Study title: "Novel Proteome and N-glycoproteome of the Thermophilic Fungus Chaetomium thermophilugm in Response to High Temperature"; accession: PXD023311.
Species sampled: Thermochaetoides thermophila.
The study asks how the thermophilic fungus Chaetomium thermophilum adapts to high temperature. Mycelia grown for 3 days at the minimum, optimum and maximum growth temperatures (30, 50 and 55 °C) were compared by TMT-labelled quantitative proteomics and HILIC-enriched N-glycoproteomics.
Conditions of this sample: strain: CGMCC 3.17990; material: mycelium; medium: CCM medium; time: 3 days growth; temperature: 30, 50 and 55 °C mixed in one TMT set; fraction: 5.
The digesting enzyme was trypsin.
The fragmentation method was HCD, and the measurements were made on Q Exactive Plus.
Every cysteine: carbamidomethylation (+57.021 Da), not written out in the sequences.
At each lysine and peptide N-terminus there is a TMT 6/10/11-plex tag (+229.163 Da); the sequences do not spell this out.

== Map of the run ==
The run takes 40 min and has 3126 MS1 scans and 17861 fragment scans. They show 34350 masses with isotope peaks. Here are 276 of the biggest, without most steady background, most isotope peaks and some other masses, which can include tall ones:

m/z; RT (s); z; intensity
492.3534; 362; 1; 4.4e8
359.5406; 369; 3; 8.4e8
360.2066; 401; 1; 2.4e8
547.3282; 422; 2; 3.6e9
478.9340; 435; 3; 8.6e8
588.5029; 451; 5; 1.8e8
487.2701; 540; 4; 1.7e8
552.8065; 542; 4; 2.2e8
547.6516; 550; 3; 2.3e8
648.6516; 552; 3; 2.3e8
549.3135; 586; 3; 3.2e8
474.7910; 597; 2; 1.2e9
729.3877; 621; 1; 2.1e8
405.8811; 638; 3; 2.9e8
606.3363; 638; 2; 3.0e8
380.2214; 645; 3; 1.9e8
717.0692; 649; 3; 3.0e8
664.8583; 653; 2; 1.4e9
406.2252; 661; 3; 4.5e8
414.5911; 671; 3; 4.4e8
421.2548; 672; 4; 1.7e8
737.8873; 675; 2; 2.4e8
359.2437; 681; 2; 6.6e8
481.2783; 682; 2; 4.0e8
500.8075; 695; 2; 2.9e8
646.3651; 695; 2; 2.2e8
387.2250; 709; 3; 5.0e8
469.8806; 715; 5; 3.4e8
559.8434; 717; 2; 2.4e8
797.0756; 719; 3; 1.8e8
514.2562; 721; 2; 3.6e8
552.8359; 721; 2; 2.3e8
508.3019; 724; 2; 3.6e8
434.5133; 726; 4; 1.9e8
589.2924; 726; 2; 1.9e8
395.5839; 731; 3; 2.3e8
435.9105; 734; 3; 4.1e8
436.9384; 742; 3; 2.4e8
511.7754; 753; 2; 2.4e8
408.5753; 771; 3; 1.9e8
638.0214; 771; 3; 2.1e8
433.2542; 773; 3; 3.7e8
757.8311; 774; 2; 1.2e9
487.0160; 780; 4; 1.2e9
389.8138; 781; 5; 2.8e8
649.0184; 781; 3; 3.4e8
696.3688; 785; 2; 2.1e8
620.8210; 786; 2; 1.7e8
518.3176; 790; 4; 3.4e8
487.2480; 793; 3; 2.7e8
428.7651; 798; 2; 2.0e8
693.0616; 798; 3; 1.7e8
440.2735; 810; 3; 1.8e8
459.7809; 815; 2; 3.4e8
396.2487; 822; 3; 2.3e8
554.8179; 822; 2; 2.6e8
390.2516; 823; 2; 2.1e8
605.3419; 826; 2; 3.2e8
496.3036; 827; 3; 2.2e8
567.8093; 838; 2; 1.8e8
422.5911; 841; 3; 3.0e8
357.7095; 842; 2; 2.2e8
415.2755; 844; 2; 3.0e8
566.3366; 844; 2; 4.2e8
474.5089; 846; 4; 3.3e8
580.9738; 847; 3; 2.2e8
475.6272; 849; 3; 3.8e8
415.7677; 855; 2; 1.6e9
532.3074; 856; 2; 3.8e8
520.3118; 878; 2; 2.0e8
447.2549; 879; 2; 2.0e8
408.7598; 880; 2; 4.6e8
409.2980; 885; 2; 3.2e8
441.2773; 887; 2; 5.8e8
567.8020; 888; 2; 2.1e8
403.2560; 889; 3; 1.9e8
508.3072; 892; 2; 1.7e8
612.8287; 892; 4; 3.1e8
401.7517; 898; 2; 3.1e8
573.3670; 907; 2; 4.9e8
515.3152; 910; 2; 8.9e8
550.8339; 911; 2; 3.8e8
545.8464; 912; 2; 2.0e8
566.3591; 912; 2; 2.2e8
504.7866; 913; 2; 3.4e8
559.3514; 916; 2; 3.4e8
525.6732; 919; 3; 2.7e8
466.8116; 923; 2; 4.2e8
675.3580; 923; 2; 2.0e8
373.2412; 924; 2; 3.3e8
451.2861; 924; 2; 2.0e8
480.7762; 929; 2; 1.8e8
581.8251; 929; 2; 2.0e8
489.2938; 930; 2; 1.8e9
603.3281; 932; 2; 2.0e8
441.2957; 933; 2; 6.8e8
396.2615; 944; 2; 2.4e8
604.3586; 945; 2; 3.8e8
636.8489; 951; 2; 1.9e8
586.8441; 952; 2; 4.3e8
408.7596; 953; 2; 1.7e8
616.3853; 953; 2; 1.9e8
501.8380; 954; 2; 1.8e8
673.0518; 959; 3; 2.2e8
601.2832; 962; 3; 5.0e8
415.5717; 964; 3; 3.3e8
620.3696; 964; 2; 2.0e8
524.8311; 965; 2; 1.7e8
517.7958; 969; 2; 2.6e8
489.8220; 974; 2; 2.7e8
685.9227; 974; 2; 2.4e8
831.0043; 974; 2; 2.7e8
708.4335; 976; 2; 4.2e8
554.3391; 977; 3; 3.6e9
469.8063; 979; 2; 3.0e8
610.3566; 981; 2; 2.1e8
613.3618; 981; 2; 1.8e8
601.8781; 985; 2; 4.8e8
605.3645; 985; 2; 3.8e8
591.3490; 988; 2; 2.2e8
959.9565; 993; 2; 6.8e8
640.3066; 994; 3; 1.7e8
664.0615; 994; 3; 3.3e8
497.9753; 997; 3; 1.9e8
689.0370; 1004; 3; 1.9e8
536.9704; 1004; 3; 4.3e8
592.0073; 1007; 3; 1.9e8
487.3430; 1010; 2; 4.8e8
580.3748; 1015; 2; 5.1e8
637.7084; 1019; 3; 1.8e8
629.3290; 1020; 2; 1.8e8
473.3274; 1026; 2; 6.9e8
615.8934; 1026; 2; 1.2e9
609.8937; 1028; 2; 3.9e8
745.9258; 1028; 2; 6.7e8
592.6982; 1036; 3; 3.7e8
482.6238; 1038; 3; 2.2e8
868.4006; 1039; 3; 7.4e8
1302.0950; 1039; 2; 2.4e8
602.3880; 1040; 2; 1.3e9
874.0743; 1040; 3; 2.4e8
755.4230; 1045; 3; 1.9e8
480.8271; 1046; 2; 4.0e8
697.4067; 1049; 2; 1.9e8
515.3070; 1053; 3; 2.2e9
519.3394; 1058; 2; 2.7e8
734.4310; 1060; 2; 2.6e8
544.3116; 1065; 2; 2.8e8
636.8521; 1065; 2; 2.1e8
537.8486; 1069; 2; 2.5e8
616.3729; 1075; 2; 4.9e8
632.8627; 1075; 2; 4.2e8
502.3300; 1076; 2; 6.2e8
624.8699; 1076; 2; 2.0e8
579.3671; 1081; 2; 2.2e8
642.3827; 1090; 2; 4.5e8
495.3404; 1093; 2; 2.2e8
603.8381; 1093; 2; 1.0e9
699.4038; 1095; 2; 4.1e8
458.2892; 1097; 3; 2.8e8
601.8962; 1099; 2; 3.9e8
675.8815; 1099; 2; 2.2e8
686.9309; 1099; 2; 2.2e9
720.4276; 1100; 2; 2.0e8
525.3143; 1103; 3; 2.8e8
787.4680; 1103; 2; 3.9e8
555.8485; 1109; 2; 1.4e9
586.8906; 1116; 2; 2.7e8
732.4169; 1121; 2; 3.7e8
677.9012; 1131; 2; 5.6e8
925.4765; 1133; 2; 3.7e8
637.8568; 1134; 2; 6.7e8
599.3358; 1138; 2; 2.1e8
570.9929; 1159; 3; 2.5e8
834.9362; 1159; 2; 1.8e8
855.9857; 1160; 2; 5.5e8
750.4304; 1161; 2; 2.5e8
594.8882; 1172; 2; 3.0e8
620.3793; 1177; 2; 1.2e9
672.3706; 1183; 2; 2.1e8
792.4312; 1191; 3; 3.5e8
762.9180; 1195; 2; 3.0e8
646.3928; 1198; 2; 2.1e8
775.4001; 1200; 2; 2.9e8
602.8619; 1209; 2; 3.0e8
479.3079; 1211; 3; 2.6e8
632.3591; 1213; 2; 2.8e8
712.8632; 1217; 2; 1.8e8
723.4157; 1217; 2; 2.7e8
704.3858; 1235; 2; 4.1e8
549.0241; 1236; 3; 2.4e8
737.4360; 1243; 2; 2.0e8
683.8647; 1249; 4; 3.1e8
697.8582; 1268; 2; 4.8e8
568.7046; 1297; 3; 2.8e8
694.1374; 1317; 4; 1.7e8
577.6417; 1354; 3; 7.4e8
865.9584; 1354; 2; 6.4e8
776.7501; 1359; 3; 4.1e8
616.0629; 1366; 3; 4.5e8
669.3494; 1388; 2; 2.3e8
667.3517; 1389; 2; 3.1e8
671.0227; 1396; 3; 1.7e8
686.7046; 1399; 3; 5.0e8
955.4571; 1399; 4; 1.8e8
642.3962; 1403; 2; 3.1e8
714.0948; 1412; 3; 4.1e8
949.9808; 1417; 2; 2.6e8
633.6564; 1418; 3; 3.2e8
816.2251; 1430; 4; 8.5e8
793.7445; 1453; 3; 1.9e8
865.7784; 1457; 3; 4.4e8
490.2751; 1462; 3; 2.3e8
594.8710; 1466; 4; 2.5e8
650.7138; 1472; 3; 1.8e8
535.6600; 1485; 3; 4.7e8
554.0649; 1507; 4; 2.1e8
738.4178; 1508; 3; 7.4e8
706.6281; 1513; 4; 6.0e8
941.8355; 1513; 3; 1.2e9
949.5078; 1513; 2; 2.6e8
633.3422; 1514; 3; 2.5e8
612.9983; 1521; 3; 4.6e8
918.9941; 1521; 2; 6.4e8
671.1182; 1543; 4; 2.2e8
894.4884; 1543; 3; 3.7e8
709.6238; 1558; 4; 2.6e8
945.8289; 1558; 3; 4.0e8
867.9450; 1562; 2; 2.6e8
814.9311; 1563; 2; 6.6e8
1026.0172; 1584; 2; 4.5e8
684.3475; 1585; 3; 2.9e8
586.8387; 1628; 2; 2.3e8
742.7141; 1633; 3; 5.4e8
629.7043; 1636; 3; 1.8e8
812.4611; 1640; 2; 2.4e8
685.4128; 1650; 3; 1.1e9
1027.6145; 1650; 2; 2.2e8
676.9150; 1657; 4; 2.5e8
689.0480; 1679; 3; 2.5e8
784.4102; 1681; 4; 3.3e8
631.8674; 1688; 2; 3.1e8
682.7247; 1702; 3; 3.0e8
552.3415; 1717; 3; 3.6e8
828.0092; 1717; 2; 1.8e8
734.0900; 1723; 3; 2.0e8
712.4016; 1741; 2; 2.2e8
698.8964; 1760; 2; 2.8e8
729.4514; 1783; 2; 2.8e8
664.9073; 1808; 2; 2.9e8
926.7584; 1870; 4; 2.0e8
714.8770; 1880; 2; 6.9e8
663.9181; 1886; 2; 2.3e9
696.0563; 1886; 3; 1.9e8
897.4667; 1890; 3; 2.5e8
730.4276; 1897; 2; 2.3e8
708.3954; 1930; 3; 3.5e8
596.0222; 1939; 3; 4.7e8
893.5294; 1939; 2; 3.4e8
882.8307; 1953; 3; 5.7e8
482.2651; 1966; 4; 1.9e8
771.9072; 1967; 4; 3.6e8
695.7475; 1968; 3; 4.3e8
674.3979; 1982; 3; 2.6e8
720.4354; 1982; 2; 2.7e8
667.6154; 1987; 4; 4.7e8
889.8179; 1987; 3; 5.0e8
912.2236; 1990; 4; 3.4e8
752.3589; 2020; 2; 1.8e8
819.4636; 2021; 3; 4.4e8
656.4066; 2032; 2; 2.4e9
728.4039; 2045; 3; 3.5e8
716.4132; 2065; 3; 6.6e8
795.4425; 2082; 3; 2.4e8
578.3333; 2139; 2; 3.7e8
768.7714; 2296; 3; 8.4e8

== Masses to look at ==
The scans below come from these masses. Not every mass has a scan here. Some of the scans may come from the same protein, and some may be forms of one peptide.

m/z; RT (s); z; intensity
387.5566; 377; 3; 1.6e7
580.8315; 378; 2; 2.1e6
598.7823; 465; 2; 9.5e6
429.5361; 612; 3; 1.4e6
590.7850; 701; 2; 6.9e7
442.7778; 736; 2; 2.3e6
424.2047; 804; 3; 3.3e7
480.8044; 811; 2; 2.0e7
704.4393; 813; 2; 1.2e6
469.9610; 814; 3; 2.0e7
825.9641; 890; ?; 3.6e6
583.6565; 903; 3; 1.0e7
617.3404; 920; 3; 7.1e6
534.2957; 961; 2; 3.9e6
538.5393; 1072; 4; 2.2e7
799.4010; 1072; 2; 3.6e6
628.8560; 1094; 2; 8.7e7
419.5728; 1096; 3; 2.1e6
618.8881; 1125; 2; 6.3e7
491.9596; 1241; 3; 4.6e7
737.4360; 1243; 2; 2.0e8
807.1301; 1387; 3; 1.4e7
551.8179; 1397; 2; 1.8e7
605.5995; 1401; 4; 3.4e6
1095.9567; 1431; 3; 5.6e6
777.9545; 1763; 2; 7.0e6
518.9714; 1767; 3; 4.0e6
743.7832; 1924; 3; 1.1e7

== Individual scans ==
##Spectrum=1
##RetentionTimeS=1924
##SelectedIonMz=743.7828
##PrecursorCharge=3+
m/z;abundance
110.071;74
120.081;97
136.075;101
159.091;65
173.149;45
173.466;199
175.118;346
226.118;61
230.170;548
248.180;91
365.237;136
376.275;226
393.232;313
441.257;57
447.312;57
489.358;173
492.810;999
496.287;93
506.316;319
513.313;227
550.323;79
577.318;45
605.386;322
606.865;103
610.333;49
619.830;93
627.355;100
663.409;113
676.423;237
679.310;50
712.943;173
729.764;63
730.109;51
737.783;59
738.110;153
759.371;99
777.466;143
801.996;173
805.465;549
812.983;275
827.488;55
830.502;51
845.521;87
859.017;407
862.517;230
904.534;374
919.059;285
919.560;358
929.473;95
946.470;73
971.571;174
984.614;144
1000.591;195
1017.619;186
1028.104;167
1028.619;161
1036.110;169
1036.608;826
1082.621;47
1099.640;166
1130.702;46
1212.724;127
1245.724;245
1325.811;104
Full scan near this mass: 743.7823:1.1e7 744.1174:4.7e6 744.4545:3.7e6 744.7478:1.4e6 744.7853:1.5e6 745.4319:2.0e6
Annotation: 175.12 is y1 | 513.31 is y4 | 627.36 is y5 | 984.61 is y6 | 492.81 is y6^2+ | 1099.64 is y7 | 550.32 is y7^2+ | 1212.72 is y8 | 606.87 is y8^2+ | 1325.81 is y9 | 663.41 is y9^2+ | 712.94 is y10^2+ | 777.47 is y11^2+ | 812.98 is y12^2+ | 862.52 is y13^2+ | 919.06 is y14^2+ | 393.23 is b1 | 506.32 is b2 | 605.39 is b3 | 676.42 is b4 | 805.47 is b5 | 904.53 is b6 | 1017.62 is b7 | 1130.70 is b8 | 1245.72 is b9 | 802.00 is b10^2+ | 859.02 is b11^2+ | 971.57 is b13^2+ | 496.29 is y4-NH3 | 610.33 is y5-NH3 | 1082.62 is y7-NH3 | 365.24 is a1 | 737.78 is prec-H2O^3+ | 738.11 is prec-NH3^3+ | 226.12 is int(PQ) | 136.08 is Y immonium | 230.17 is cleaved tag | 919.56 is y14^2+ iso1
Shortlist:
- YLVAEVLLDKNPQIR (firm)
Source protein: tRNA (guanine(37)-N1)-methyltransferase (TRM5, G0SEU7, Chaetomium thermophilum)

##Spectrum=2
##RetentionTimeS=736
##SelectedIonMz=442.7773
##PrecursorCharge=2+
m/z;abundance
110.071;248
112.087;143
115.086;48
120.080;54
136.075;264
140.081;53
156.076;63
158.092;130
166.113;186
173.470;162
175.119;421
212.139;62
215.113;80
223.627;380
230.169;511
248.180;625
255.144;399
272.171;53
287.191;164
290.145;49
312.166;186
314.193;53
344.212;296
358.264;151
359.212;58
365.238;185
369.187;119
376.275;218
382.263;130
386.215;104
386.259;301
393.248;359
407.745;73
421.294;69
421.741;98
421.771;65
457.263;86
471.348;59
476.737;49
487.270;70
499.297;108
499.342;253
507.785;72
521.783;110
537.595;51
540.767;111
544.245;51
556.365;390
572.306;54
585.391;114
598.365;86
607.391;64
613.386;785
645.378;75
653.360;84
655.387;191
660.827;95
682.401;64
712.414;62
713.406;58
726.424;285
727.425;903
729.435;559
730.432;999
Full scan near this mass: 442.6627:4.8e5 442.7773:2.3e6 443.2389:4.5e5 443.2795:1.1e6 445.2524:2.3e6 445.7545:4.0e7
Annotation: 175.12 is y1 | 272.17 is y2 | 499.30 is y5 | 598.37 is y6 | 287.19 is b1 | 386.26 is b2 | 556.37 is b4 | 613.39 is b5 | 158.09 is y1-NH3 | 255.14 is y2-NH3 | 312.17 is y3-NH3 | 358.26 is a2 | 585.39 is a5 | 112.09 is R-NH3 immonium | 230.17 is cleaved tag
Shortlist:
- GVGLGPR (fair)
- GVLGGPR (speculative)
The order of two neighbouring residues is in doubt.

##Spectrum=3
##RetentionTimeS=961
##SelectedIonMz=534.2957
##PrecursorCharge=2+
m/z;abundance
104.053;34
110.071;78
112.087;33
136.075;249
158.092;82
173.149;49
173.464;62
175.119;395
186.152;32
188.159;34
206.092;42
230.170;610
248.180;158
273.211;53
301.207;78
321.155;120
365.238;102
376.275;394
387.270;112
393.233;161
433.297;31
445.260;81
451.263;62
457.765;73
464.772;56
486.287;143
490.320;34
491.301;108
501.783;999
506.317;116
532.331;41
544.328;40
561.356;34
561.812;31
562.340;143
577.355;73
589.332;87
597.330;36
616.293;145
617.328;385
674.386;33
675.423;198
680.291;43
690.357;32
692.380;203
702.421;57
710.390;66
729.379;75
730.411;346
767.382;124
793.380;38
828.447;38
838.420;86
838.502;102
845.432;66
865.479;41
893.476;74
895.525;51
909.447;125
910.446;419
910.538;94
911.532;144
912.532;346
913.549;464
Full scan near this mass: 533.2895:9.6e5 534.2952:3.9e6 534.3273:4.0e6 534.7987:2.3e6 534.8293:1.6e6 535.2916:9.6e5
Annotation: 175.12 is y1 | 451.26 is y3 | 767.38 is y7 | 301.21 is b1 | 486.29 is b4 | 617.33 is b5 | 730.41 is b6 | 893.48 is b7 | 158.09 is y1-NH3 | 321.16 is y2-NH3 | 273.21 is a1 | 589.33 is a5 | 702.42 is a6 | 865.48 is a7 | 104.05 is M immonium | 112.09 is R-NH3 immonium | 136.08 is Y immonium | 230.17 is cleaved tag
Shortlist:
- AGAGMLYR (good)
Source protein: Mating factor A secretion protein STE6-like protein (CTHT_0025690, G0S617, Chaetomium thermophilum)

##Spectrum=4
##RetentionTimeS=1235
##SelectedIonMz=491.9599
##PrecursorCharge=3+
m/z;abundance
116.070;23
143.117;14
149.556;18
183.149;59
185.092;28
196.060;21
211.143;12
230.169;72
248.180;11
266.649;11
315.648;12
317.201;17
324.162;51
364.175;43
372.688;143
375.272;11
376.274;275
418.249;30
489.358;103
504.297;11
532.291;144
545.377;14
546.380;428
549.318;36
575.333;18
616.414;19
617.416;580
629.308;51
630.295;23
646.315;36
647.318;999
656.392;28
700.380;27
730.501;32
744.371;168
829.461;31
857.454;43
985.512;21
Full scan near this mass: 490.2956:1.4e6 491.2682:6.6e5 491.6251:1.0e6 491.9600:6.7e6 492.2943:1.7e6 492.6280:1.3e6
Annotation: 376.27 is y1 | 489.36 is y2 | 546.38 is y3 | 617.42 is y4 | 730.50 is y5 | 317.20 is b1 | 418.25 is b2 | 532.29 is b3 | 647.32 is b4 | 744.37 is b5 | 857.45 is b6 | 985.51 is b8 | 629.31 is b4-H2O | 630.30 is b4-NH3 | 504.30 is a3 | 829.46 is a6 | 183.15 is int(PI-CO) | 211.14 is int(PI) | 230.17 is cleaved tag
Shortlist:
- STNDPIAGLK (firm)
Source protein: Pyruvate dehydrogenase E1 component subunit alpha, mitochondrial (CTHT_0069820, G0SHF3, Chaetomium thermophilum)

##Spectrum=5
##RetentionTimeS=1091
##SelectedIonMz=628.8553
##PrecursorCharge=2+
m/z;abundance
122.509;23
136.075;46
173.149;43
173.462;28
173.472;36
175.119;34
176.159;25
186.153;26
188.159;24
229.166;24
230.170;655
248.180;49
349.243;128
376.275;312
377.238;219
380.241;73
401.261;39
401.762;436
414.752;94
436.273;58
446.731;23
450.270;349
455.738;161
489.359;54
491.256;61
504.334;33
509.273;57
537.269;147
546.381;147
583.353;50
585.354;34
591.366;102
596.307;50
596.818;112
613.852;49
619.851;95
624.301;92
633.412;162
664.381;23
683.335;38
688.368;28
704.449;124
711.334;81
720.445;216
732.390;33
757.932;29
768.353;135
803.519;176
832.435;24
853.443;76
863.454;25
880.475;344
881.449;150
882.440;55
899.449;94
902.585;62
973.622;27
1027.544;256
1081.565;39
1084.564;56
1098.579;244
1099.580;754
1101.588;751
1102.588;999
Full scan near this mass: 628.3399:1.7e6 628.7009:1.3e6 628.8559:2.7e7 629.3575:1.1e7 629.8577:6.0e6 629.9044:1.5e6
Annotation: 376.28 is y1 | 489.36 is y2 | 546.38 is y3 | 633.41 is y4 | 720.45 is y5 | 880.48 is y6 | 377.24 is b1 | 537.27 is b2 | 624.30 is b3 | 711.33 is b4 | 768.35 is b5 | 863.45 is y6-NH3 | 349.24 is a1 | 509.27 is a2 | 596.31 is a3 | 683.34 is a4 | 619.85 is prec-H2O^2+ | 230.17 is cleaved tag
Shortlist:
- FCSSGLK (firm)
Source protein: 3-ketoacyl-CoA thiolase-like protein (CTHT_0064710, G0SG18, Chaetomium thermophilum)

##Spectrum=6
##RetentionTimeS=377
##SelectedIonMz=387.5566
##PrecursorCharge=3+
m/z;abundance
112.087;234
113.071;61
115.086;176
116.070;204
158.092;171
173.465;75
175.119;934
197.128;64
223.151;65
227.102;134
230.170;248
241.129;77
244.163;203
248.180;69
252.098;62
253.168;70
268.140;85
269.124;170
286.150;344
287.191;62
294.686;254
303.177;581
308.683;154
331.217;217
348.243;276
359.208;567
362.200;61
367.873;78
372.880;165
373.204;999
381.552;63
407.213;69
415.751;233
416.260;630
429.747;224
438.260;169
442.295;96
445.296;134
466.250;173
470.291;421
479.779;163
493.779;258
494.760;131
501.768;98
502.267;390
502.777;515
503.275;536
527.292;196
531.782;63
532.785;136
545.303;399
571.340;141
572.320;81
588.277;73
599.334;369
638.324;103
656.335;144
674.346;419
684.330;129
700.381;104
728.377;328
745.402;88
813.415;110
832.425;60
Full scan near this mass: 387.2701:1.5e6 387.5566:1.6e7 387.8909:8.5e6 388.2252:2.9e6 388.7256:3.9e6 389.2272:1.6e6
Annotation: 175.12 is y1 | 303.18 is y2 | 416.26 is y3 | 545.30 is y4 | 674.35 is y5 | 331.22 is b1 | 244.16 is b2^2+ | 308.68 is b3^2+ | 745.40 is b4 | 373.20 is b4^2+ | 429.75 is b5^2+ | 493.78 is b6^2+ | 158.09 is y1-NH3 | 286.15 is y2-NH3 | 527.29 is y4-H2O | 656.34 is y5-H2O | 813.42 is y6-NH3 | 407.21 is y6-NH3^2+ | 470.29 is b2-NH3 | 599.33 is b3-NH3 | 728.38 is b4-NH3 | 381.55 is prec-H2O^3+ | 112.09 is R-NH3 immonium | 230.17 is cleaved tag
Shortlist:
- TREEIQR (firm)
Source protein: Pyruvate dehydrogenase E1 component subunit alpha, mitochondrial (CTHT_0069820, G0SHF3, Chaetomium thermophilum)

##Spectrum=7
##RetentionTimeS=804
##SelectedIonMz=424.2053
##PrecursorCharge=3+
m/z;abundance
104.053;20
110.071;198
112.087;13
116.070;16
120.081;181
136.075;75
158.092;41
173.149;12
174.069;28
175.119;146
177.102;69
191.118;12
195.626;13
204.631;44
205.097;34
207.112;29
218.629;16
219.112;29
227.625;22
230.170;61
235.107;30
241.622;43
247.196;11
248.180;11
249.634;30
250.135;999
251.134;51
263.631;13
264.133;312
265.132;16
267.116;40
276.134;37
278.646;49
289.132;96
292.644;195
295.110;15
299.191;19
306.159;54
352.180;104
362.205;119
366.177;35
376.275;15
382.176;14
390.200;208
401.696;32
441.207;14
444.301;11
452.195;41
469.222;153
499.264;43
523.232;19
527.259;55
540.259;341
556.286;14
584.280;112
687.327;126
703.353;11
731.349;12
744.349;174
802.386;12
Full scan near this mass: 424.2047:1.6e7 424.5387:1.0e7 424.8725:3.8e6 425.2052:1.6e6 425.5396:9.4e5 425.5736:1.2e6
Annotation: 175.12 is y1 | 306.16 is y2 | 469.22 is y3 | 540.26 is y4 | 687.33 is y5 | 744.35 is y6 | 441.21 is y7^2+ | 390.20 is b1 | 527.26 is b2 | 264.13 is b2^2+ | 584.28 is b3 | 292.64 is b3^2+ | 731.35 is b4 | 366.18 is b4^2+ | 802.39 is b5 | 401.70 is b5^2+ | 158.09 is y1-NH3 | 289.13 is y2-NH3 | 452.20 is y3-NH3 | 523.23 is y4-NH3 | 362.21 is a1 | 499.26 is a2 | 556.29 is a3 | 703.35 is a4 | 177.10 is int(GF-CO) | 191.12 is int(FA-CO) | 205.10 is int(GF) | 207.11 is int(AY-CO) | 219.11 is int(FA) | 235.11 is int(AY) | 267.12 is int(YM-CO) | 276.13 is int(GFA) | 295.11 is int(YM) | 382.18 is int(FAY) | 104.05 is M immonium | 110.07 is H immonium | 112.09 is R-NH3 immonium | 120.08 is F immonium | 136.08 is Y immonium | 230.17 is cleaved tag
Shortlist:
- CHGFAYMR (firm)
Source protein: Pyruvate dehydrogenase E1 component subunit alpha, mitochondrial (CTHT_0069820, G0SHF3, Chaetomium thermophilum)

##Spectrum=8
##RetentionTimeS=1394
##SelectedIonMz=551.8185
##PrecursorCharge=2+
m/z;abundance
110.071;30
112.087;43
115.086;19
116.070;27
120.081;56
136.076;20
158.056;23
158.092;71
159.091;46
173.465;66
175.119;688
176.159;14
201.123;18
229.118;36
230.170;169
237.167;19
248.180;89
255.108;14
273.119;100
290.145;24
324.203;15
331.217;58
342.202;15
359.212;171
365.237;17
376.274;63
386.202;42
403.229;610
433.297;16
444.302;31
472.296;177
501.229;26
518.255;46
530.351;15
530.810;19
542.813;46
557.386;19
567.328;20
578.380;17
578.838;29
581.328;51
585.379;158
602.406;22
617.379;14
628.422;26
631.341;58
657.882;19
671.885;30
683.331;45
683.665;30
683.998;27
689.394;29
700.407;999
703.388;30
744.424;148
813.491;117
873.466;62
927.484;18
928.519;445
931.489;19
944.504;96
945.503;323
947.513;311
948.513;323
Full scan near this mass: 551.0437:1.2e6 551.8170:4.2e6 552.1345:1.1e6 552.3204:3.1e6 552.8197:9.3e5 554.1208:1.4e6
Annotation: 175.12 is y1 | 290.15 is y2 | 403.23 is y3 | 518.26 is y4 | 631.34 is y5 | 744.42 is y6 | 359.21 is b1 | 472.30 is b2 | 585.38 is b3 | 700.41 is b4 | 813.49 is b5 | 928.52 is b6 | 158.09 is y1-NH3 | 273.12 is y2-NH3 | 386.20 is y3-NH3 | 501.23 is y4-NH3 | 331.22 is a1 | 444.30 is a2 | 557.39 is a3 | 542.81 is prec-H2O^2+ | 201.12 is int(LD-CO) | 229.12 is int(LD) | 342.20 is int(LLD) | 112.09 is R-NH3 immonium | 230.17 is cleaved tag
Shortlist:
- ELLDLDR (firm)
Source protein: tRNA (guanine(37)-N1)-methyltransferase (TRM5, G0SEU7, Chaetomium thermophilum)

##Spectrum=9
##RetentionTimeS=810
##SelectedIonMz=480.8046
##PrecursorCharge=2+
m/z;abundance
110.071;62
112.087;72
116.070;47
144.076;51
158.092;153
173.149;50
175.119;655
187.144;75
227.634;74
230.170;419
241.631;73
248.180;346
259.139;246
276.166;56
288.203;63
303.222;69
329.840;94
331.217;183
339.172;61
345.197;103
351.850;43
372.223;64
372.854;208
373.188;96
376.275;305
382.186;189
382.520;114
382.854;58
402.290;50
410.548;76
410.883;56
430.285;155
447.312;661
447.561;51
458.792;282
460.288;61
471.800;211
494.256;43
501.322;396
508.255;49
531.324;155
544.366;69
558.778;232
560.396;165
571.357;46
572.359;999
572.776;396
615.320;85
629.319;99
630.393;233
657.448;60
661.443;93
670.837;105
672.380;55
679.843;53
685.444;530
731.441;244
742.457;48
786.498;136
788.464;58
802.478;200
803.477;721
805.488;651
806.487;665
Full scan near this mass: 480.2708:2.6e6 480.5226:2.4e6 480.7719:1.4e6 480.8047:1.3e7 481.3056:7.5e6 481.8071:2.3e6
Annotation: 175.12 is y1 | 276.17 is y2 | 460.29 is y4 | 531.32 is y5 | 630.39 is y6 | 331.22 is b1 | 430.29 is b2 | 501.32 is b3 | 572.36 is b4 | 685.44 is b5 | 786.50 is b6 | 158.09 is y1-NH3 | 259.14 is y2-NH3 | 372.22 is y3-NH3 | 303.22 is a1 | 402.29 is a2 | 544.37 is a4 | 657.45 is a5 | 471.80 is prec-H2O^2+ | 112.09 is R-NH3 immonium | 230.17 is cleaved tag
Shortlist:
- TVAALTR (firm)
Source protein: Mating factor A secretion protein STE6-like protein (CTHT_0025690, G0S617, Chaetomium thermophilum)

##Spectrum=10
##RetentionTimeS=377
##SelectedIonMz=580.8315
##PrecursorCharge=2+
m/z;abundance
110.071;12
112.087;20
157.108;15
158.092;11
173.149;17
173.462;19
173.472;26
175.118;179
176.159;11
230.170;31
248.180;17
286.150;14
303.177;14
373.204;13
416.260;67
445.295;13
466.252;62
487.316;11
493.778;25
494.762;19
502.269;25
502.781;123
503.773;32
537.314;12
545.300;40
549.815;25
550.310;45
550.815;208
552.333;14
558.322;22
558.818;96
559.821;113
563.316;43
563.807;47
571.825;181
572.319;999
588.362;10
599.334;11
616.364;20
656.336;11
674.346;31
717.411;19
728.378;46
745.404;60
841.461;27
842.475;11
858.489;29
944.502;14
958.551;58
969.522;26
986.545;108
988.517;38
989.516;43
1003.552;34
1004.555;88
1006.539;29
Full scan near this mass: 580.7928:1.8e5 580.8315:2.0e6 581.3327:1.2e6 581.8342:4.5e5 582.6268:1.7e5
Same neutral mass as scan 6, in a different charge state and at about the same time. Recurring here: scan 6's b4, b4^2+, b6^2+, y1, y2, y3, y4 and y5.
Annotation: 175.12 is y1 | 303.18 is y2 | 416.26 is y3 | 545.30 is y4 | 674.35 is y5 | 487.32 is b2 | 616.36 is b3 | 745.40 is b4 | 373.20 is b4^2+ | 858.49 is b5 | 986.55 is b6 | 493.78 is b6^2+ | 157.11 is y1-H2O | 158.09 is y1-NH3 | 286.15 is y2-NH3 | 656.34 is y5-H2O | 599.33 is b3-NH3 | 728.38 is b4-NH3 | 841.46 is b5-NH3 | 969.52 is b6-NH3 | 588.36 is a3 | 717.41 is a4 | 958.55 is a6 | 571.83 is prec-H2O^2+ | 572.32 is prec-NH3^2+ | 112.09 is R-NH3 immonium | 230.17 is cleaved tag
Shortlist:
- TREEIQR (firm)
Source protein: Pyruvate dehydrogenase E1 component subunit alpha, mitochondrial (CTHT_0069820, G0SHF3, Chaetomium thermophilum)

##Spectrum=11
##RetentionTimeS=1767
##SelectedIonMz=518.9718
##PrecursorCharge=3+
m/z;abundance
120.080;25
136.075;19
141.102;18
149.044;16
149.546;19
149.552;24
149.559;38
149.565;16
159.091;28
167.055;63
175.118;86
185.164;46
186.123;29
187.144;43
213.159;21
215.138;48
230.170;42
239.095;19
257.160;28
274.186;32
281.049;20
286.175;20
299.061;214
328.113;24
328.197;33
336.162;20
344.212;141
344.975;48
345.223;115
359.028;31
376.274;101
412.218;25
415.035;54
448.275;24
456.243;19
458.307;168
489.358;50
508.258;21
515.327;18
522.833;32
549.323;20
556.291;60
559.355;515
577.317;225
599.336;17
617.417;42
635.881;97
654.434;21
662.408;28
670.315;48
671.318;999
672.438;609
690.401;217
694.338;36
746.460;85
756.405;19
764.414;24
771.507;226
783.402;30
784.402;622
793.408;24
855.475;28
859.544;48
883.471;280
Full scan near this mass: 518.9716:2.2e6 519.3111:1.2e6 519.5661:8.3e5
Annotation: 175.12 is y1 | 274.19 is y2 | 345.22 is y3 | 458.31 is y4 | 559.36 is y5 | 672.44 is y6 | 771.51 is y7 | 344.21 is b1 | 556.29 is b3 | 671.32 is b4 | 784.40 is b5 | 883.47 is b6 | 257.16 is y2-NH3 | 328.20 is y3-NH3 | 654.43 is y6-H2O | 756.41 is a5 | 855.48 is a6 | 185.16 is int(IV-CO) | 187.14 is int(IT-CO) | 213.16 is int(IV) | 215.14 is int(IT) | 286.18 is int(TLA) | 328.11 is int(PDD) | 230.17 is cleaved tag
Shortlist:
- NPDDIVITLAVR (firm)
Source protein: 3-ketoacyl-CoA thiolase-like protein (CTHT_0064710, G0SG18, Chaetomium thermophilum)

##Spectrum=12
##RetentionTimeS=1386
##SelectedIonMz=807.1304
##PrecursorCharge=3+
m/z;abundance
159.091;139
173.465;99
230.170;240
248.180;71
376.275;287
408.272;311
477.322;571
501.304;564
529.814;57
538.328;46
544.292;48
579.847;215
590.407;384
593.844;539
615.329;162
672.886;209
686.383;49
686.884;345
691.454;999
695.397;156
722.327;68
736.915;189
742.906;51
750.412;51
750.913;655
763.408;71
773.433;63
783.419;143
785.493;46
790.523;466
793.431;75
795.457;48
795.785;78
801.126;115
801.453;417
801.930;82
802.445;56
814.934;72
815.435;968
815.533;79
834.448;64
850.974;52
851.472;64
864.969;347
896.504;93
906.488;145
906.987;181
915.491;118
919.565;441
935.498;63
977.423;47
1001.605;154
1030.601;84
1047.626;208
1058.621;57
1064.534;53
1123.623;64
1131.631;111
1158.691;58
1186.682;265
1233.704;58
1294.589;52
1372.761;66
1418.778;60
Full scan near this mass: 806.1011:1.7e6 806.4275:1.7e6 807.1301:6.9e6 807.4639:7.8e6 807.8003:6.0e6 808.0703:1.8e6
Annotation: 376.28 is y1 | 477.32 is y2 | 590.41 is y3 | 691.45 is y4 | 790.52 is y5 | 919.57 is y6 | 1047.63 is y7 | 1233.70 is y8 | 1418.78 is y10 | 815.53 is b3 | 408.27 is b3^2+ | 1001.61 is b5 | 501.30 is b5^2+ | 1058.62 is b6 | 529.81 is b6^2+ | 1186.68 is b7 | 593.84 is b7^2+ | 1372.76 is b8 | 686.88 is b8^2+ | 750.91 is b9^2+ | 815.44 is b10^2+ | 864.97 is b11^2+ | 915.49 is b12^2+ | 1030.60 is y7-NH3 | 906.49 is b12-H2O^2+ | 906.99 is b12-NH3^2+ | 1158.69 is a7 | 801.13 is prec-H2O^3+ | 801.45 is prec-NH3^3+ | 159.09 is W immonium | 230.17 is cleaved tag
Shortlist:
- IKDAN[Deamidated]GQWQEVTLTK (firm)
Source protein: 3-ketoacyl-CoA thiolase-like protein (CTHT_0064710, G0SG18, Chaetomium thermophilum)

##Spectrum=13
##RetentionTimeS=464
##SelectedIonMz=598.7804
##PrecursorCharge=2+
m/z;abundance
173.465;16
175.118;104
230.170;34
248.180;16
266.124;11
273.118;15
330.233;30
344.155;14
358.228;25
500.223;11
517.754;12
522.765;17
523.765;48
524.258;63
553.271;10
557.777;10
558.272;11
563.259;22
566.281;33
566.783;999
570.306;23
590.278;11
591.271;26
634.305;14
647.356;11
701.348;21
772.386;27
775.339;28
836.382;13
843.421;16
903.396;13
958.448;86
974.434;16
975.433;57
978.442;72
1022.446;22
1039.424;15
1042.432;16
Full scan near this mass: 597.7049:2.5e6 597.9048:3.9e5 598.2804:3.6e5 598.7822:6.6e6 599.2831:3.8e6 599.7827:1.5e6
Annotation: 175.12 is y1 | 563.26 is y5 | 358.23 is b1 | 634.31 is b3 | 836.38 is b5 | 1022.45 is b7 | 273.12 is y2-NH3 | 344.16 is y3-NH3 | 775.34 is y7-CH4SO | 570.31 is b3-CH4SO | 701.35 is b4-CH4SO | 772.39 is b5-CH4SO | 843.42 is b6-CH4SO | 958.45 is b7-CH4SO | 330.23 is a1 | 566.78 is prec-CH4SO^2+ | 230.17 is cleaved tag
Shortlist:
- QM[Oxidation]EMAADR (good)
Source protein: Pyruvate dehydrogenase E1 component subunit alpha, mitochondrial (CTHT_0069820, G0SHF3, Chaetomium thermophilum)

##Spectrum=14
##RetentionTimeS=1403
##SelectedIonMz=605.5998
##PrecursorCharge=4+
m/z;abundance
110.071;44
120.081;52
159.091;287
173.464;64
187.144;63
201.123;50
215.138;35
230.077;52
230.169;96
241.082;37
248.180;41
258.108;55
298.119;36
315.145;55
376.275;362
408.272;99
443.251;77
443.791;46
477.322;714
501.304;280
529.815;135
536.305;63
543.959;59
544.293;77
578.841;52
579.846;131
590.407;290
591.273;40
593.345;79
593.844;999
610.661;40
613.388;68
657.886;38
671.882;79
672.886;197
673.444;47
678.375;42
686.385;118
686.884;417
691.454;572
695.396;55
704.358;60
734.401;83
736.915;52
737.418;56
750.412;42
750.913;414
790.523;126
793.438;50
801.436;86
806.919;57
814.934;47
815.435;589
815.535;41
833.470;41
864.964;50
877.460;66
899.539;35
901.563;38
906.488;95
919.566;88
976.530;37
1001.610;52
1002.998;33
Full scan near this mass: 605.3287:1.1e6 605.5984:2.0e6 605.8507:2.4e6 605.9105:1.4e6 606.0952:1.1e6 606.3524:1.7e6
The same neutral mass as scan 12, at another charge and at about the same time. Shared peaks include scan 12's b10^2+, b11^2+, y1, y2, y3, y4, y5 and y6.
Annotation: 376.28 is y1 | 477.32 is y2 | 590.41 is y3 | 691.45 is y4 | 790.52 is y5 | 919.57 is y6 | 815.54 is b3 | 408.27 is b3^2+ | 443.79 is b4^2+ | 1001.61 is b5 | 501.30 is b5^2+ | 529.82 is b6^2+ | 593.84 is b7^2+ | 686.88 is b8^2+ | 750.91 is b9^2+ | 815.44 is b10^2+ | 864.96 is b11^2+ | 673.44 is y4-H2O | 678.38 is b8-NH3^2+ | 806.92 is b10-NH3^2+ | 906.49 is b12-H2O^2+ | 187.14 is int(TL-CO) | 201.12 is int(VT) | 215.14 is int(TL) | 258.11 is int(QE) | 315.15 is int(QW) | 443.25 is int(EVTL) | 159.09 is W immonium | 230.17 is cleaved tag
Shortlist:
- IKDAN[Deamidated]GQWQEVTLTK (firm)
Source protein: 3-ketoacyl-CoA thiolase-like protein (CTHT_0064710, G0SG18, Chaetomium thermophilum)

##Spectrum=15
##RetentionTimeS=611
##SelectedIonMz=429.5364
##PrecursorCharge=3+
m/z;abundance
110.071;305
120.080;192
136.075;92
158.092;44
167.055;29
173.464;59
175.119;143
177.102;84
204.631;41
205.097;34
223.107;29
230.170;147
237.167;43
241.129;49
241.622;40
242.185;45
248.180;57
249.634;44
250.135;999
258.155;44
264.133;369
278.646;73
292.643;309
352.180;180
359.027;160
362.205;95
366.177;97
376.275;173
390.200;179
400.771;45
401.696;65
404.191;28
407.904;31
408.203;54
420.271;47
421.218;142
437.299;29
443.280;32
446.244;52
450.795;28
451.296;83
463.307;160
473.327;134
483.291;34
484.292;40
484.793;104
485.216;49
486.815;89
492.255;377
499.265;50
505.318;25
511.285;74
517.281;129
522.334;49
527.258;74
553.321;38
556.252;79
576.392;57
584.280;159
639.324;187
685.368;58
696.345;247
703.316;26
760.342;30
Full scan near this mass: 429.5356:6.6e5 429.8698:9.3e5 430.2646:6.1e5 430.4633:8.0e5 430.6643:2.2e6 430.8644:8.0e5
Compared with scan 7, the neutral mass is about 15.99 Da heavier. The peaks in common include that scan's b1, b2, b2^2+, b3, b3^2+, b4^2+, b5^2+ and y1. Moved by the same mass: that scan's y3 to 485.22, y4 to 556.25, y5 to 703.32, y6 to 760.34.
Annotation: 175.12 is y1 | 485.22 is y3 | 556.25 is y4 | 703.32 is y5 | 760.34 is y6 | 390.20 is b1 | 527.26 is b2 | 264.13 is b2^2+ | 584.28 is b3 | 292.64 is b3^2+ | 366.18 is b4^2+ | 401.70 is b5^2+ | 158.09 is y1-NH3 | 258.16 is y2-CH4SO | 421.22 is y3-CH4SO | 492.26 is y4-CH4SO | 639.32 is y5-CH4SO | 696.35 is y6-CH4SO | 362.21 is a1 | 499.27 is a2 | 408.20 is prec-CH4SO^3+ | 110.07 is H immonium | 120.08 is F immonium | 136.08 is Y immonium | 230.17 is cleaved tag
Shortlist:
- CHGFAYM[Oxidation]R (firm)
Source protein: Pyruvate dehydrogenase E1 component subunit alpha, mitochondrial (CTHT_0069820, G0SHF3, Chaetomium thermophilum)

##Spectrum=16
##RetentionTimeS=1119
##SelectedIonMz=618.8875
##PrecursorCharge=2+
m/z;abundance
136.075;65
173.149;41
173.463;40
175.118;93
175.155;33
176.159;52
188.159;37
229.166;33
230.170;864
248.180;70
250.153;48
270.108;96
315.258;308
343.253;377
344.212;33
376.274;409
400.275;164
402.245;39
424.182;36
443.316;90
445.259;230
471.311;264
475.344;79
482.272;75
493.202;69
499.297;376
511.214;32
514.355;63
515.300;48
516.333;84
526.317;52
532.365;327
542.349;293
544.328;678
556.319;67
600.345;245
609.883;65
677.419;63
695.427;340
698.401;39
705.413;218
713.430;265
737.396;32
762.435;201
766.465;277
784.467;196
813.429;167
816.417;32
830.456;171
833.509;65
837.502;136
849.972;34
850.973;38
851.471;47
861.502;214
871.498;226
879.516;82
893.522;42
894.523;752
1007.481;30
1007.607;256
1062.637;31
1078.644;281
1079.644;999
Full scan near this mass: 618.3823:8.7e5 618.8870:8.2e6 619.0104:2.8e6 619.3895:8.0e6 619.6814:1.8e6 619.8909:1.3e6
Annotation: 376.27 is y1 | 475.34 is y2 | 532.37 is y3 | 695.43 is y4 | 766.47 is y5 | 837.50 is y6 | 894.52 is y7 | 343.25 is b1 | 400.28 is b2 | 471.31 is b3 | 542.35 is b4 | 705.41 is b5 | 762.44 is b6 | 861.50 is b7 | 514.36 is y3-H2O | 677.42 is y4-H2O | 315.26 is a1 | 443.32 is a3 | 833.51 is a7 | 609.88 is prec-H2O^2+ | 136.08 is Y immonium | 230.17 is cleaved tag
Shortlist:
- IGAAYGVK (firm)
Source protein: Phosphoglucomutase (CTHT_0010310, G0S0K2, Chaetomium thermophilum)

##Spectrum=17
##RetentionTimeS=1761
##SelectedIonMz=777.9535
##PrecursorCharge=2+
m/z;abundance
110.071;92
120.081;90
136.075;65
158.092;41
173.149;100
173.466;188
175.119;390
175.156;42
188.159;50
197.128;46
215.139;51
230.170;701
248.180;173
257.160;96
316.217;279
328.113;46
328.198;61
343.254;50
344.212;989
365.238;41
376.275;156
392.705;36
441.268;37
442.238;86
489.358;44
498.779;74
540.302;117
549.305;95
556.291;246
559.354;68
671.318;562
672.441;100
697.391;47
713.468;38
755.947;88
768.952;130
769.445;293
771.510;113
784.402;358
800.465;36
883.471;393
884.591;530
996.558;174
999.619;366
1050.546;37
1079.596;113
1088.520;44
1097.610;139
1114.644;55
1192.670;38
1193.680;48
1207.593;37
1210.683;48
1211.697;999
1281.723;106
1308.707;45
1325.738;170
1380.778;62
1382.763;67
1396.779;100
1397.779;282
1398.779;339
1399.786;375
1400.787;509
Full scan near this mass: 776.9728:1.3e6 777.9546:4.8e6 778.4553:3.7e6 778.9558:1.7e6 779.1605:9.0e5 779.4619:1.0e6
Same neutral mass as scan 11, at another charge and at about the same time. Shared peaks include scan 11's b3, b4, b5, b6, y1, y5, y6 and y7.
Annotation: 175.12 is y1 | 559.35 is y5 | 672.44 is y6 | 771.51 is y7 | 884.59 is y8 | 999.62 is y9 | 1114.64 is y10 | 1211.70 is y11 | 344.21 is b1 | 441.27 is b2 | 556.29 is b3 | 671.32 is b4 | 784.40 is b5 | 883.47 is b6 | 996.56 is b7 | 1097.61 is b8 | 1210.68 is b9 | 1281.72 is b10 | 158.09 is y1-NH3 | 257.16 is y2-NH3 | 328.20 is y3-NH3 | 1079.60 is b8-H2O | 1192.67 is b9-H2O | 316.22 is a1 | 768.95 is prec-H2O^2+ | 769.45 is prec-NH3^2+ | 197.13 is int(IT-H2O) | 215.14 is int(IT) | 328.11 is int(PDD) | 230.17 is cleaved tag | 1193.68 is b9-H2O iso1
Shortlist:
- NPDDIVITLAVR (firm)
Source protein: 3-ketoacyl-CoA thiolase-like protein (CTHT_0064710, G0SG18, Chaetomium thermophilum)

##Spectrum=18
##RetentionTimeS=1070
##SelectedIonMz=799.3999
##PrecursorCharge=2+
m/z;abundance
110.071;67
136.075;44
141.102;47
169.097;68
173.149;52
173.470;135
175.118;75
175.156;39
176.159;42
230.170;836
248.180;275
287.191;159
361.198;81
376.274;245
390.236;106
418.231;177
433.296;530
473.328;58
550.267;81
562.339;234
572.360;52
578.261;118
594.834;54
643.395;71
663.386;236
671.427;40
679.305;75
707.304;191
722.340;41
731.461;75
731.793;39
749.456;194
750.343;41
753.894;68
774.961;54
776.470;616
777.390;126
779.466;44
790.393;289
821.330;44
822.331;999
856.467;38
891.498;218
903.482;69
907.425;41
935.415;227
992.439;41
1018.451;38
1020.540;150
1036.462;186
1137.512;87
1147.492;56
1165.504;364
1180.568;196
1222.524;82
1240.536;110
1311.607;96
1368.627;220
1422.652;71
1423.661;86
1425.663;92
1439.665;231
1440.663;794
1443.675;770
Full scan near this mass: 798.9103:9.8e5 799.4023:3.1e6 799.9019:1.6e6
Annotation: 376.27 is y1 | 433.30 is y2 | 562.34 is y3 | 663.39 is y4 | 776.47 is y5 | 891.50 is y6 | 1020.54 is y7 | 1180.57 is y8 | 1311.61 is y9 | 287.19 is b1 | 418.23 is b2 | 578.26 is b3 | 707.30 is b4 | 822.33 is b5 | 935.42 is b6 | 1036.46 is b7 | 1165.50 is b8 | 1222.52 is b9 | 1018.45 is b7-H2O | 1147.49 is b8-H2O | 390.24 is a2 | 550.27 is a3 | 679.31 is a4 | 907.43 is a6 | 1137.51 is a8 | 790.39 is prec-H2O^2+ | 230.17 is cleaved tag
Shortlist:
- GMCEDLTEGK (firm)
Source protein: Geranylgeranyl pyrophosphate synthetase (GGPP synthetase)-like protein (CTHT_0051360, G0SDD1, Chaetomium thermophilum)

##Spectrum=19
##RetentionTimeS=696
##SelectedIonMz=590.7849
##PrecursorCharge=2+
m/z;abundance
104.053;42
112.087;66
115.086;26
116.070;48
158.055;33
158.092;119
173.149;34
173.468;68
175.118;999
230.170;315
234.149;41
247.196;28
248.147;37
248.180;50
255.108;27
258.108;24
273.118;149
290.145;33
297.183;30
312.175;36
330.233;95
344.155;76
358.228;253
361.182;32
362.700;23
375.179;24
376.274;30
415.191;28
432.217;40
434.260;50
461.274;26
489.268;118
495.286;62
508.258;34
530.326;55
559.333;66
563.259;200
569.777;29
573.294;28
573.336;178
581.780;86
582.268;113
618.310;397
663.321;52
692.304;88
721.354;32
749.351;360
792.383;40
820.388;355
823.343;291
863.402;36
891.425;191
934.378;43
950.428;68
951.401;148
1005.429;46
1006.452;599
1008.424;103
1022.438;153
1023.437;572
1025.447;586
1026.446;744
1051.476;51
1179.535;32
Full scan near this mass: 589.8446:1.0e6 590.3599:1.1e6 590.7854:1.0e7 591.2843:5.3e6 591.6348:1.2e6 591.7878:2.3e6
Compared with scan 13, this peptide measures about 15.99 Da lighter. Recurring here: that scan's b1, y1 and y5. Moved by the same mass: that scan's b3 to 618.31, b5 to 820.39, b7 to 1006.45.
Annotation: 175.12 is y1 | 290.15 is y2 | 361.18 is y3 | 432.22 is y4 | 563.26 is y5 | 692.30 is y6 | 823.34 is y7 | 358.23 is b1 | 489.27 is b2 | 618.31 is b3 | 749.35 is b4 | 820.39 is b5 | 891.43 is b6 | 1006.45 is b7 | 158.09 is y1-NH3 | 273.12 is y2-NH3 | 344.16 is y3-NH3 | 415.19 is y4-NH3 | 330.23 is a1 | 461.27 is a2 | 721.35 is a4 | 581.78 is prec-H2O^2+ | 582.27 is prec-NH3^2+ | 258.11 is int(AAD) | 104.05 is M immonium | 112.09 is R-NH3 immonium | 230.17 is cleaved tag
Shortlist:
- QMEMAADR (firm)
Source protein: Pyruvate dehydrogenase E1 component subunit alpha, mitochondrial (CTHT_0069820, G0SHF3, Chaetomium thermophilum)

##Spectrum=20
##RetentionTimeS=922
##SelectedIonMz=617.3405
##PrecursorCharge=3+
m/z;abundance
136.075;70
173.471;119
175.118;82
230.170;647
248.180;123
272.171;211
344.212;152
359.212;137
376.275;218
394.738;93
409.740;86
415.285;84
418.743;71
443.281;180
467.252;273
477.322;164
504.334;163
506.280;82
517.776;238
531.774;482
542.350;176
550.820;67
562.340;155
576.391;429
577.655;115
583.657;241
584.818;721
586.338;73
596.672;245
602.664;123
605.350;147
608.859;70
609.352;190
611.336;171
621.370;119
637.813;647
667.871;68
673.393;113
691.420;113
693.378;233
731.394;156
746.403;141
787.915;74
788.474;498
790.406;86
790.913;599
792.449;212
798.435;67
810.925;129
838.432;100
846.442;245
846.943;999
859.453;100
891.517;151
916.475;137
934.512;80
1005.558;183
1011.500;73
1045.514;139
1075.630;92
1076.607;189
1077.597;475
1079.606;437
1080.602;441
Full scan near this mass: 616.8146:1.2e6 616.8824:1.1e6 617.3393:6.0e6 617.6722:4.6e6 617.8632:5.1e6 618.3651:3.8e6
Annotation: 477.32 is y2 | 576.39 is y3 | 691.42 is y4 | 788.47 is y5 | 394.74 is y5^2+ | 746.40 is y11^2+ | 359.21 is b1 | 506.28 is b2 | 605.35 is b3 | 409.74 is b5^2+ | 467.25 is b6^2+ | 531.77 is b7^2+ | 637.81 is b9^2+ | 916.48 is b6-NH3 | 1045.51 is b7-NH3 | 611.34 is prec-H2O^3+ | 230.17 is cleaved tag
Shortlist:
- EFVGRDEPDVKT (firm)
Source protein: Phosphoglucomutase (CTHT_0010310, G0S0K2, Chaetomium thermophilum)

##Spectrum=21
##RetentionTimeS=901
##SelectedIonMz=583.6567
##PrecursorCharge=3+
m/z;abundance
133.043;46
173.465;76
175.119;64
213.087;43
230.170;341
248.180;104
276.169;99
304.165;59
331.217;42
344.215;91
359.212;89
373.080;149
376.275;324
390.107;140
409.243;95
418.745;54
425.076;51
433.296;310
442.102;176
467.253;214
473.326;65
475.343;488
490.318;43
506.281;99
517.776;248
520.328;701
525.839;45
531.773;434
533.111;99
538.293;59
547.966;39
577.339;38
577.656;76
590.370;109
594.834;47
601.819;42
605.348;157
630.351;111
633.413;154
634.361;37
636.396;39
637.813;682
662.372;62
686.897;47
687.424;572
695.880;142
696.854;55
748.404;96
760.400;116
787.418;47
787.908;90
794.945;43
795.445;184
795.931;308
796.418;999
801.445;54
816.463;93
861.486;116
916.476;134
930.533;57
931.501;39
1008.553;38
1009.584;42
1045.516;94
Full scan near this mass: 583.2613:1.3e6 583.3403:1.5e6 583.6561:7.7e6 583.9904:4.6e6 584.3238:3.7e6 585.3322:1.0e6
Compared with scan 20, the neutral mass is about 101.05 Da lighter. The peaks in common include that scan's b1, b2, b3, b6^2+, b7^2+ and b9^2+. Moved by the same mass, divided by the ion's charge: that scan's y2 to 376.28 (y1 here), y3 to 475.34 (y2 here), y4 to 590.37 (y3 here), y5 to 687.42 (y4 here), y5^2+ to 344.22 (y4^2+ here).
Annotation: 376.28 is y1 | 475.34 is y2 | 590.37 is y3 | 687.42 is y4 | 344.22 is y4^2+ | 816.46 is y5 | 695.88 is y10^2+ | 359.21 is b1 | 506.28 is b2 | 605.35 is b3 | 662.37 is b4 | 467.25 is b6^2+ | 531.77 is b7^2+ | 637.81 is b9^2+ | 801.45 is b5-NH3 | 916.48 is b6-NH3 | 1045.52 is b7-NH3 | 331.22 is a1 | 577.66 is prec-H2O^3+ | 213.09 is int(PD) | 304.17 is int(FVG) | 230.17 is cleaved tag
Shortlist:
- EFVGRDEPDVK (firm)
Source protein: Phosphoglucomutase (CTHT_0010310, G0S0K2, Chaetomium thermophilum)

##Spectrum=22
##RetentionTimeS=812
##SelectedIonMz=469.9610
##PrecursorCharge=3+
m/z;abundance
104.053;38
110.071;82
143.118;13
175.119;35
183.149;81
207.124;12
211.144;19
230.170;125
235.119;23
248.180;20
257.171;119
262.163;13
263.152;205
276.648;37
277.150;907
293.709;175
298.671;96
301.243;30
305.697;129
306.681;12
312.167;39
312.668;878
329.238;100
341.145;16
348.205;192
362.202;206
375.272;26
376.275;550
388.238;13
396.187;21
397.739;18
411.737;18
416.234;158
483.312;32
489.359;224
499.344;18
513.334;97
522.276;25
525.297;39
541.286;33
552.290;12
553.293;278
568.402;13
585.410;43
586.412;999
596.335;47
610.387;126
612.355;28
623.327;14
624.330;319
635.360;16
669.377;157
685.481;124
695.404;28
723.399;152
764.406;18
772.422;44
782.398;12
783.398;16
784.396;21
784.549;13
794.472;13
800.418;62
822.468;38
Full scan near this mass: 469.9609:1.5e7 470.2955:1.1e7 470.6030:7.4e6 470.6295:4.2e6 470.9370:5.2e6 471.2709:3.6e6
Annotation: 376.28 is y1 | 489.36 is y2 | 586.41 is y3 | 293.71 is y3^2+ | 685.48 is y4 | 784.55 is y5 | 416.23 is b2 | 553.29 is b3 | 277.15 is b3^2+ | 624.33 is b4 | 312.67 is b4^2+ | 723.40 is b5 | 362.20 is b5^2+ | 822.47 is b6 | 411.74 is b6^2+ | 568.40 is y3-H2O | 388.24 is a2 | 525.30 is a3 | 596.34 is a4 | 695.40 is a5 | 794.47 is a6 | 183.15 is int(PI-CO) | 211.14 is int(PI) | 110.07 is H immonium | 230.17 is cleaved tag
Shortlist:
- GEHAVVPIK (firm)
Source protein: tRNA (guanine(37)-N1)-methyltransferase (TRM5, G0SEU7, Chaetomium thermophilum)
Looks chimeric with: VPGEGMPHK, charge 3, m/z 470.60; its peaks: 483.31 is b3 | 513.33 is y2 | 610.39 is y3 | 612.36 is b4 | 669.38 is b5 | 800.42 is b6

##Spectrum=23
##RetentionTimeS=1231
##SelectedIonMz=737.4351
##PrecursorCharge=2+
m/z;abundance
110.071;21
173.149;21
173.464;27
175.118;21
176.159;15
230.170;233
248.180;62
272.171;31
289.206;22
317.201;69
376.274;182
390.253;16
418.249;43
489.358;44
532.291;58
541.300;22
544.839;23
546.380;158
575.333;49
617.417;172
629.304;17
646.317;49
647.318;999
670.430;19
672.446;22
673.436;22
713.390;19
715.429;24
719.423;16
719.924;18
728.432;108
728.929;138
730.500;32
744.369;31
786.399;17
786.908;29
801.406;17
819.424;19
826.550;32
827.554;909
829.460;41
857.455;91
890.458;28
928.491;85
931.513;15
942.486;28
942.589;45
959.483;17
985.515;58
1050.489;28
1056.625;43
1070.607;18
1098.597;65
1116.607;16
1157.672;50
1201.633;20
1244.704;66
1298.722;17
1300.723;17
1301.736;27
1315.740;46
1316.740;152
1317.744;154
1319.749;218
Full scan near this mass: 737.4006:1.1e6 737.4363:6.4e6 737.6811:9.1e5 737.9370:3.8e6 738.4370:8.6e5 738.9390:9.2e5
The same neutral mass as scan 4, in a different charge state and at about the same time. The peaks in common include scan 4's b5, b6, b8, y1, y2, y3, y4 and y5.
Annotation: 376.27 is y1 | 489.36 is y2 | 546.38 is y3 | 617.42 is y4 | 730.50 is y5 | 827.55 is y6 | 1056.63 is y8 | 1157.67 is y9 | 317.20 is b1 | 418.25 is b2 | 532.29 is b3 | 647.32 is b4 | 744.37 is b5 | 857.46 is b6 | 928.49 is b7 | 985.52 is b8 | 1098.60 is b9 | 629.30 is b4-H2O | 289.21 is a1 | 390.25 is a2 | 829.46 is a6 | 1070.61 is a9 | 728.43 is prec-H2O^2+ | 728.93 is prec-NH3^2+ | 230.17 is cleaved tag
Shortlist:
- STNDPIAGLK (firm)
Source protein: Pyruvate dehydrogenase E1 component subunit alpha, mitochondrial (CTHT_0069820, G0SHF3, Chaetomium thermophilum)

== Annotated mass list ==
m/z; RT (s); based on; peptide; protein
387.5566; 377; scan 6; TREEIQR; CTHT_0069820
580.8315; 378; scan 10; TREEIQR; CTHT_0069820
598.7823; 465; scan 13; QM[Oxidation]EMAADR; CTHT_0069820
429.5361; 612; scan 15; CHGFAYM[Oxidation]R; CTHT_0069820
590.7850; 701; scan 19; QMEMAADR; CTHT_0069820
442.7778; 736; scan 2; GVGLGPR (uncertain); -
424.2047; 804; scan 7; CHGFAYMR; CTHT_0069820
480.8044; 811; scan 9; TVAALTR; Mating factor A secretion protein STE6-like protein (G0S617)
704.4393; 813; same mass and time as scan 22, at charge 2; GEHAVVPIK; TRM5
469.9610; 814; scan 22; GEHAVVPIK; TRM5
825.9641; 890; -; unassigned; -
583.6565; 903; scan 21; EFVGRDEPDVK; Phosphoglucomutase (G0S0K2)
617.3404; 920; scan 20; EFVGRDEPDVKT; Phosphoglucomutase (G0S0K2)
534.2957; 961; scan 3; AGAGMLYR; Mating factor A secretion protein STE6-like protein (G0S617)
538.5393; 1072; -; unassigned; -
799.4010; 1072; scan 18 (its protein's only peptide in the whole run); GMCEDLTEGK; Geranylgeranyl pyrophosphate synthetase (GGPP synthetase)-like protein (G0SDD1) (rests on one peptide)
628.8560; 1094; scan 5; FCSSGLK; 3-ketoacyl-CoA thiolase-like protein (G0SG18)
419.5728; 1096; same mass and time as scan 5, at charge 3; FCSSGLK; 3-ketoacyl-CoA thiolase-like protein (G0SG18)
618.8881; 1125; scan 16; IGAAYGVK; Phosphoglucomutase (G0S0K2)
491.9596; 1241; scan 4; STNDPIAGLK; CTHT_0069820
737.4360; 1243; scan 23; STNDPIAGLK; CTHT_0069820
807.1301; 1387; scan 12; IKDAN[Deamidated]GQWQEVTLTK; 3-ketoacyl-CoA thiolase-like protein (G0SG18)
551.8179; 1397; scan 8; ELLDLDR; TRM5
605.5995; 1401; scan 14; IKDAN[Deamidated]GQWQEVTLTK; 3-ketoacyl-CoA thiolase-like protein (G0SG18)
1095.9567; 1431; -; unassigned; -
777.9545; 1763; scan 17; NPDDIVITLAVR; 3-ketoacyl-CoA thiolase-like protein (G0SG18)
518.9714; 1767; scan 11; NPDDIVITLAVR; 3-ketoacyl-CoA thiolase-like protein (G0SG18)
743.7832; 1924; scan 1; YLVAEVLLDKNPQIR; TRM5

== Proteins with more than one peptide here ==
- Scans 1, 8 and 22: 3 peptides of tRNA (guanine(37)-N1)-methyltransferase (TRM5, G0SEU7, Chaetomium thermophilum). These scans cover residues 430-436, 539-553 and 695-703 of its 903 residues.
- Scans 3 and 9: 2 peptides of Mating factor A secretion protein STE6-like protein (CTHT_0025690, G0S617, Chaetomium thermophilum). These scans cover residues 93-100 and 979-985 of its 1351 residues.
- Scans 4, 6, 7, 10, 13, 15, 19 and 23: 4 peptides of Pyruvate dehydrogenase E1 component subunit alpha, mitochondrial (CTHT_0069820, G0SHF3, Chaetomium thermophilum). These scans cover residues 92-99, 139-146, 322-328 and 331-340 of its 411 residues.
- Scans 5, 11, 12, 14 and 17: 3 peptides of 3-ketoacyl-CoA thiolase-like protein (CTHT_0064710, G0SG18, Chaetomium thermophilum). These scans cover residues 26-37, 113-119 and 222-236 of its 415 residues.
- Scans 16, 20 and 21: 3 peptides of Phosphoglucomutase (CTHT_0010310, G0S0K2, Chaetomium thermophilum). These scans cover residues 74-81 and 543-554 of its 554 residues.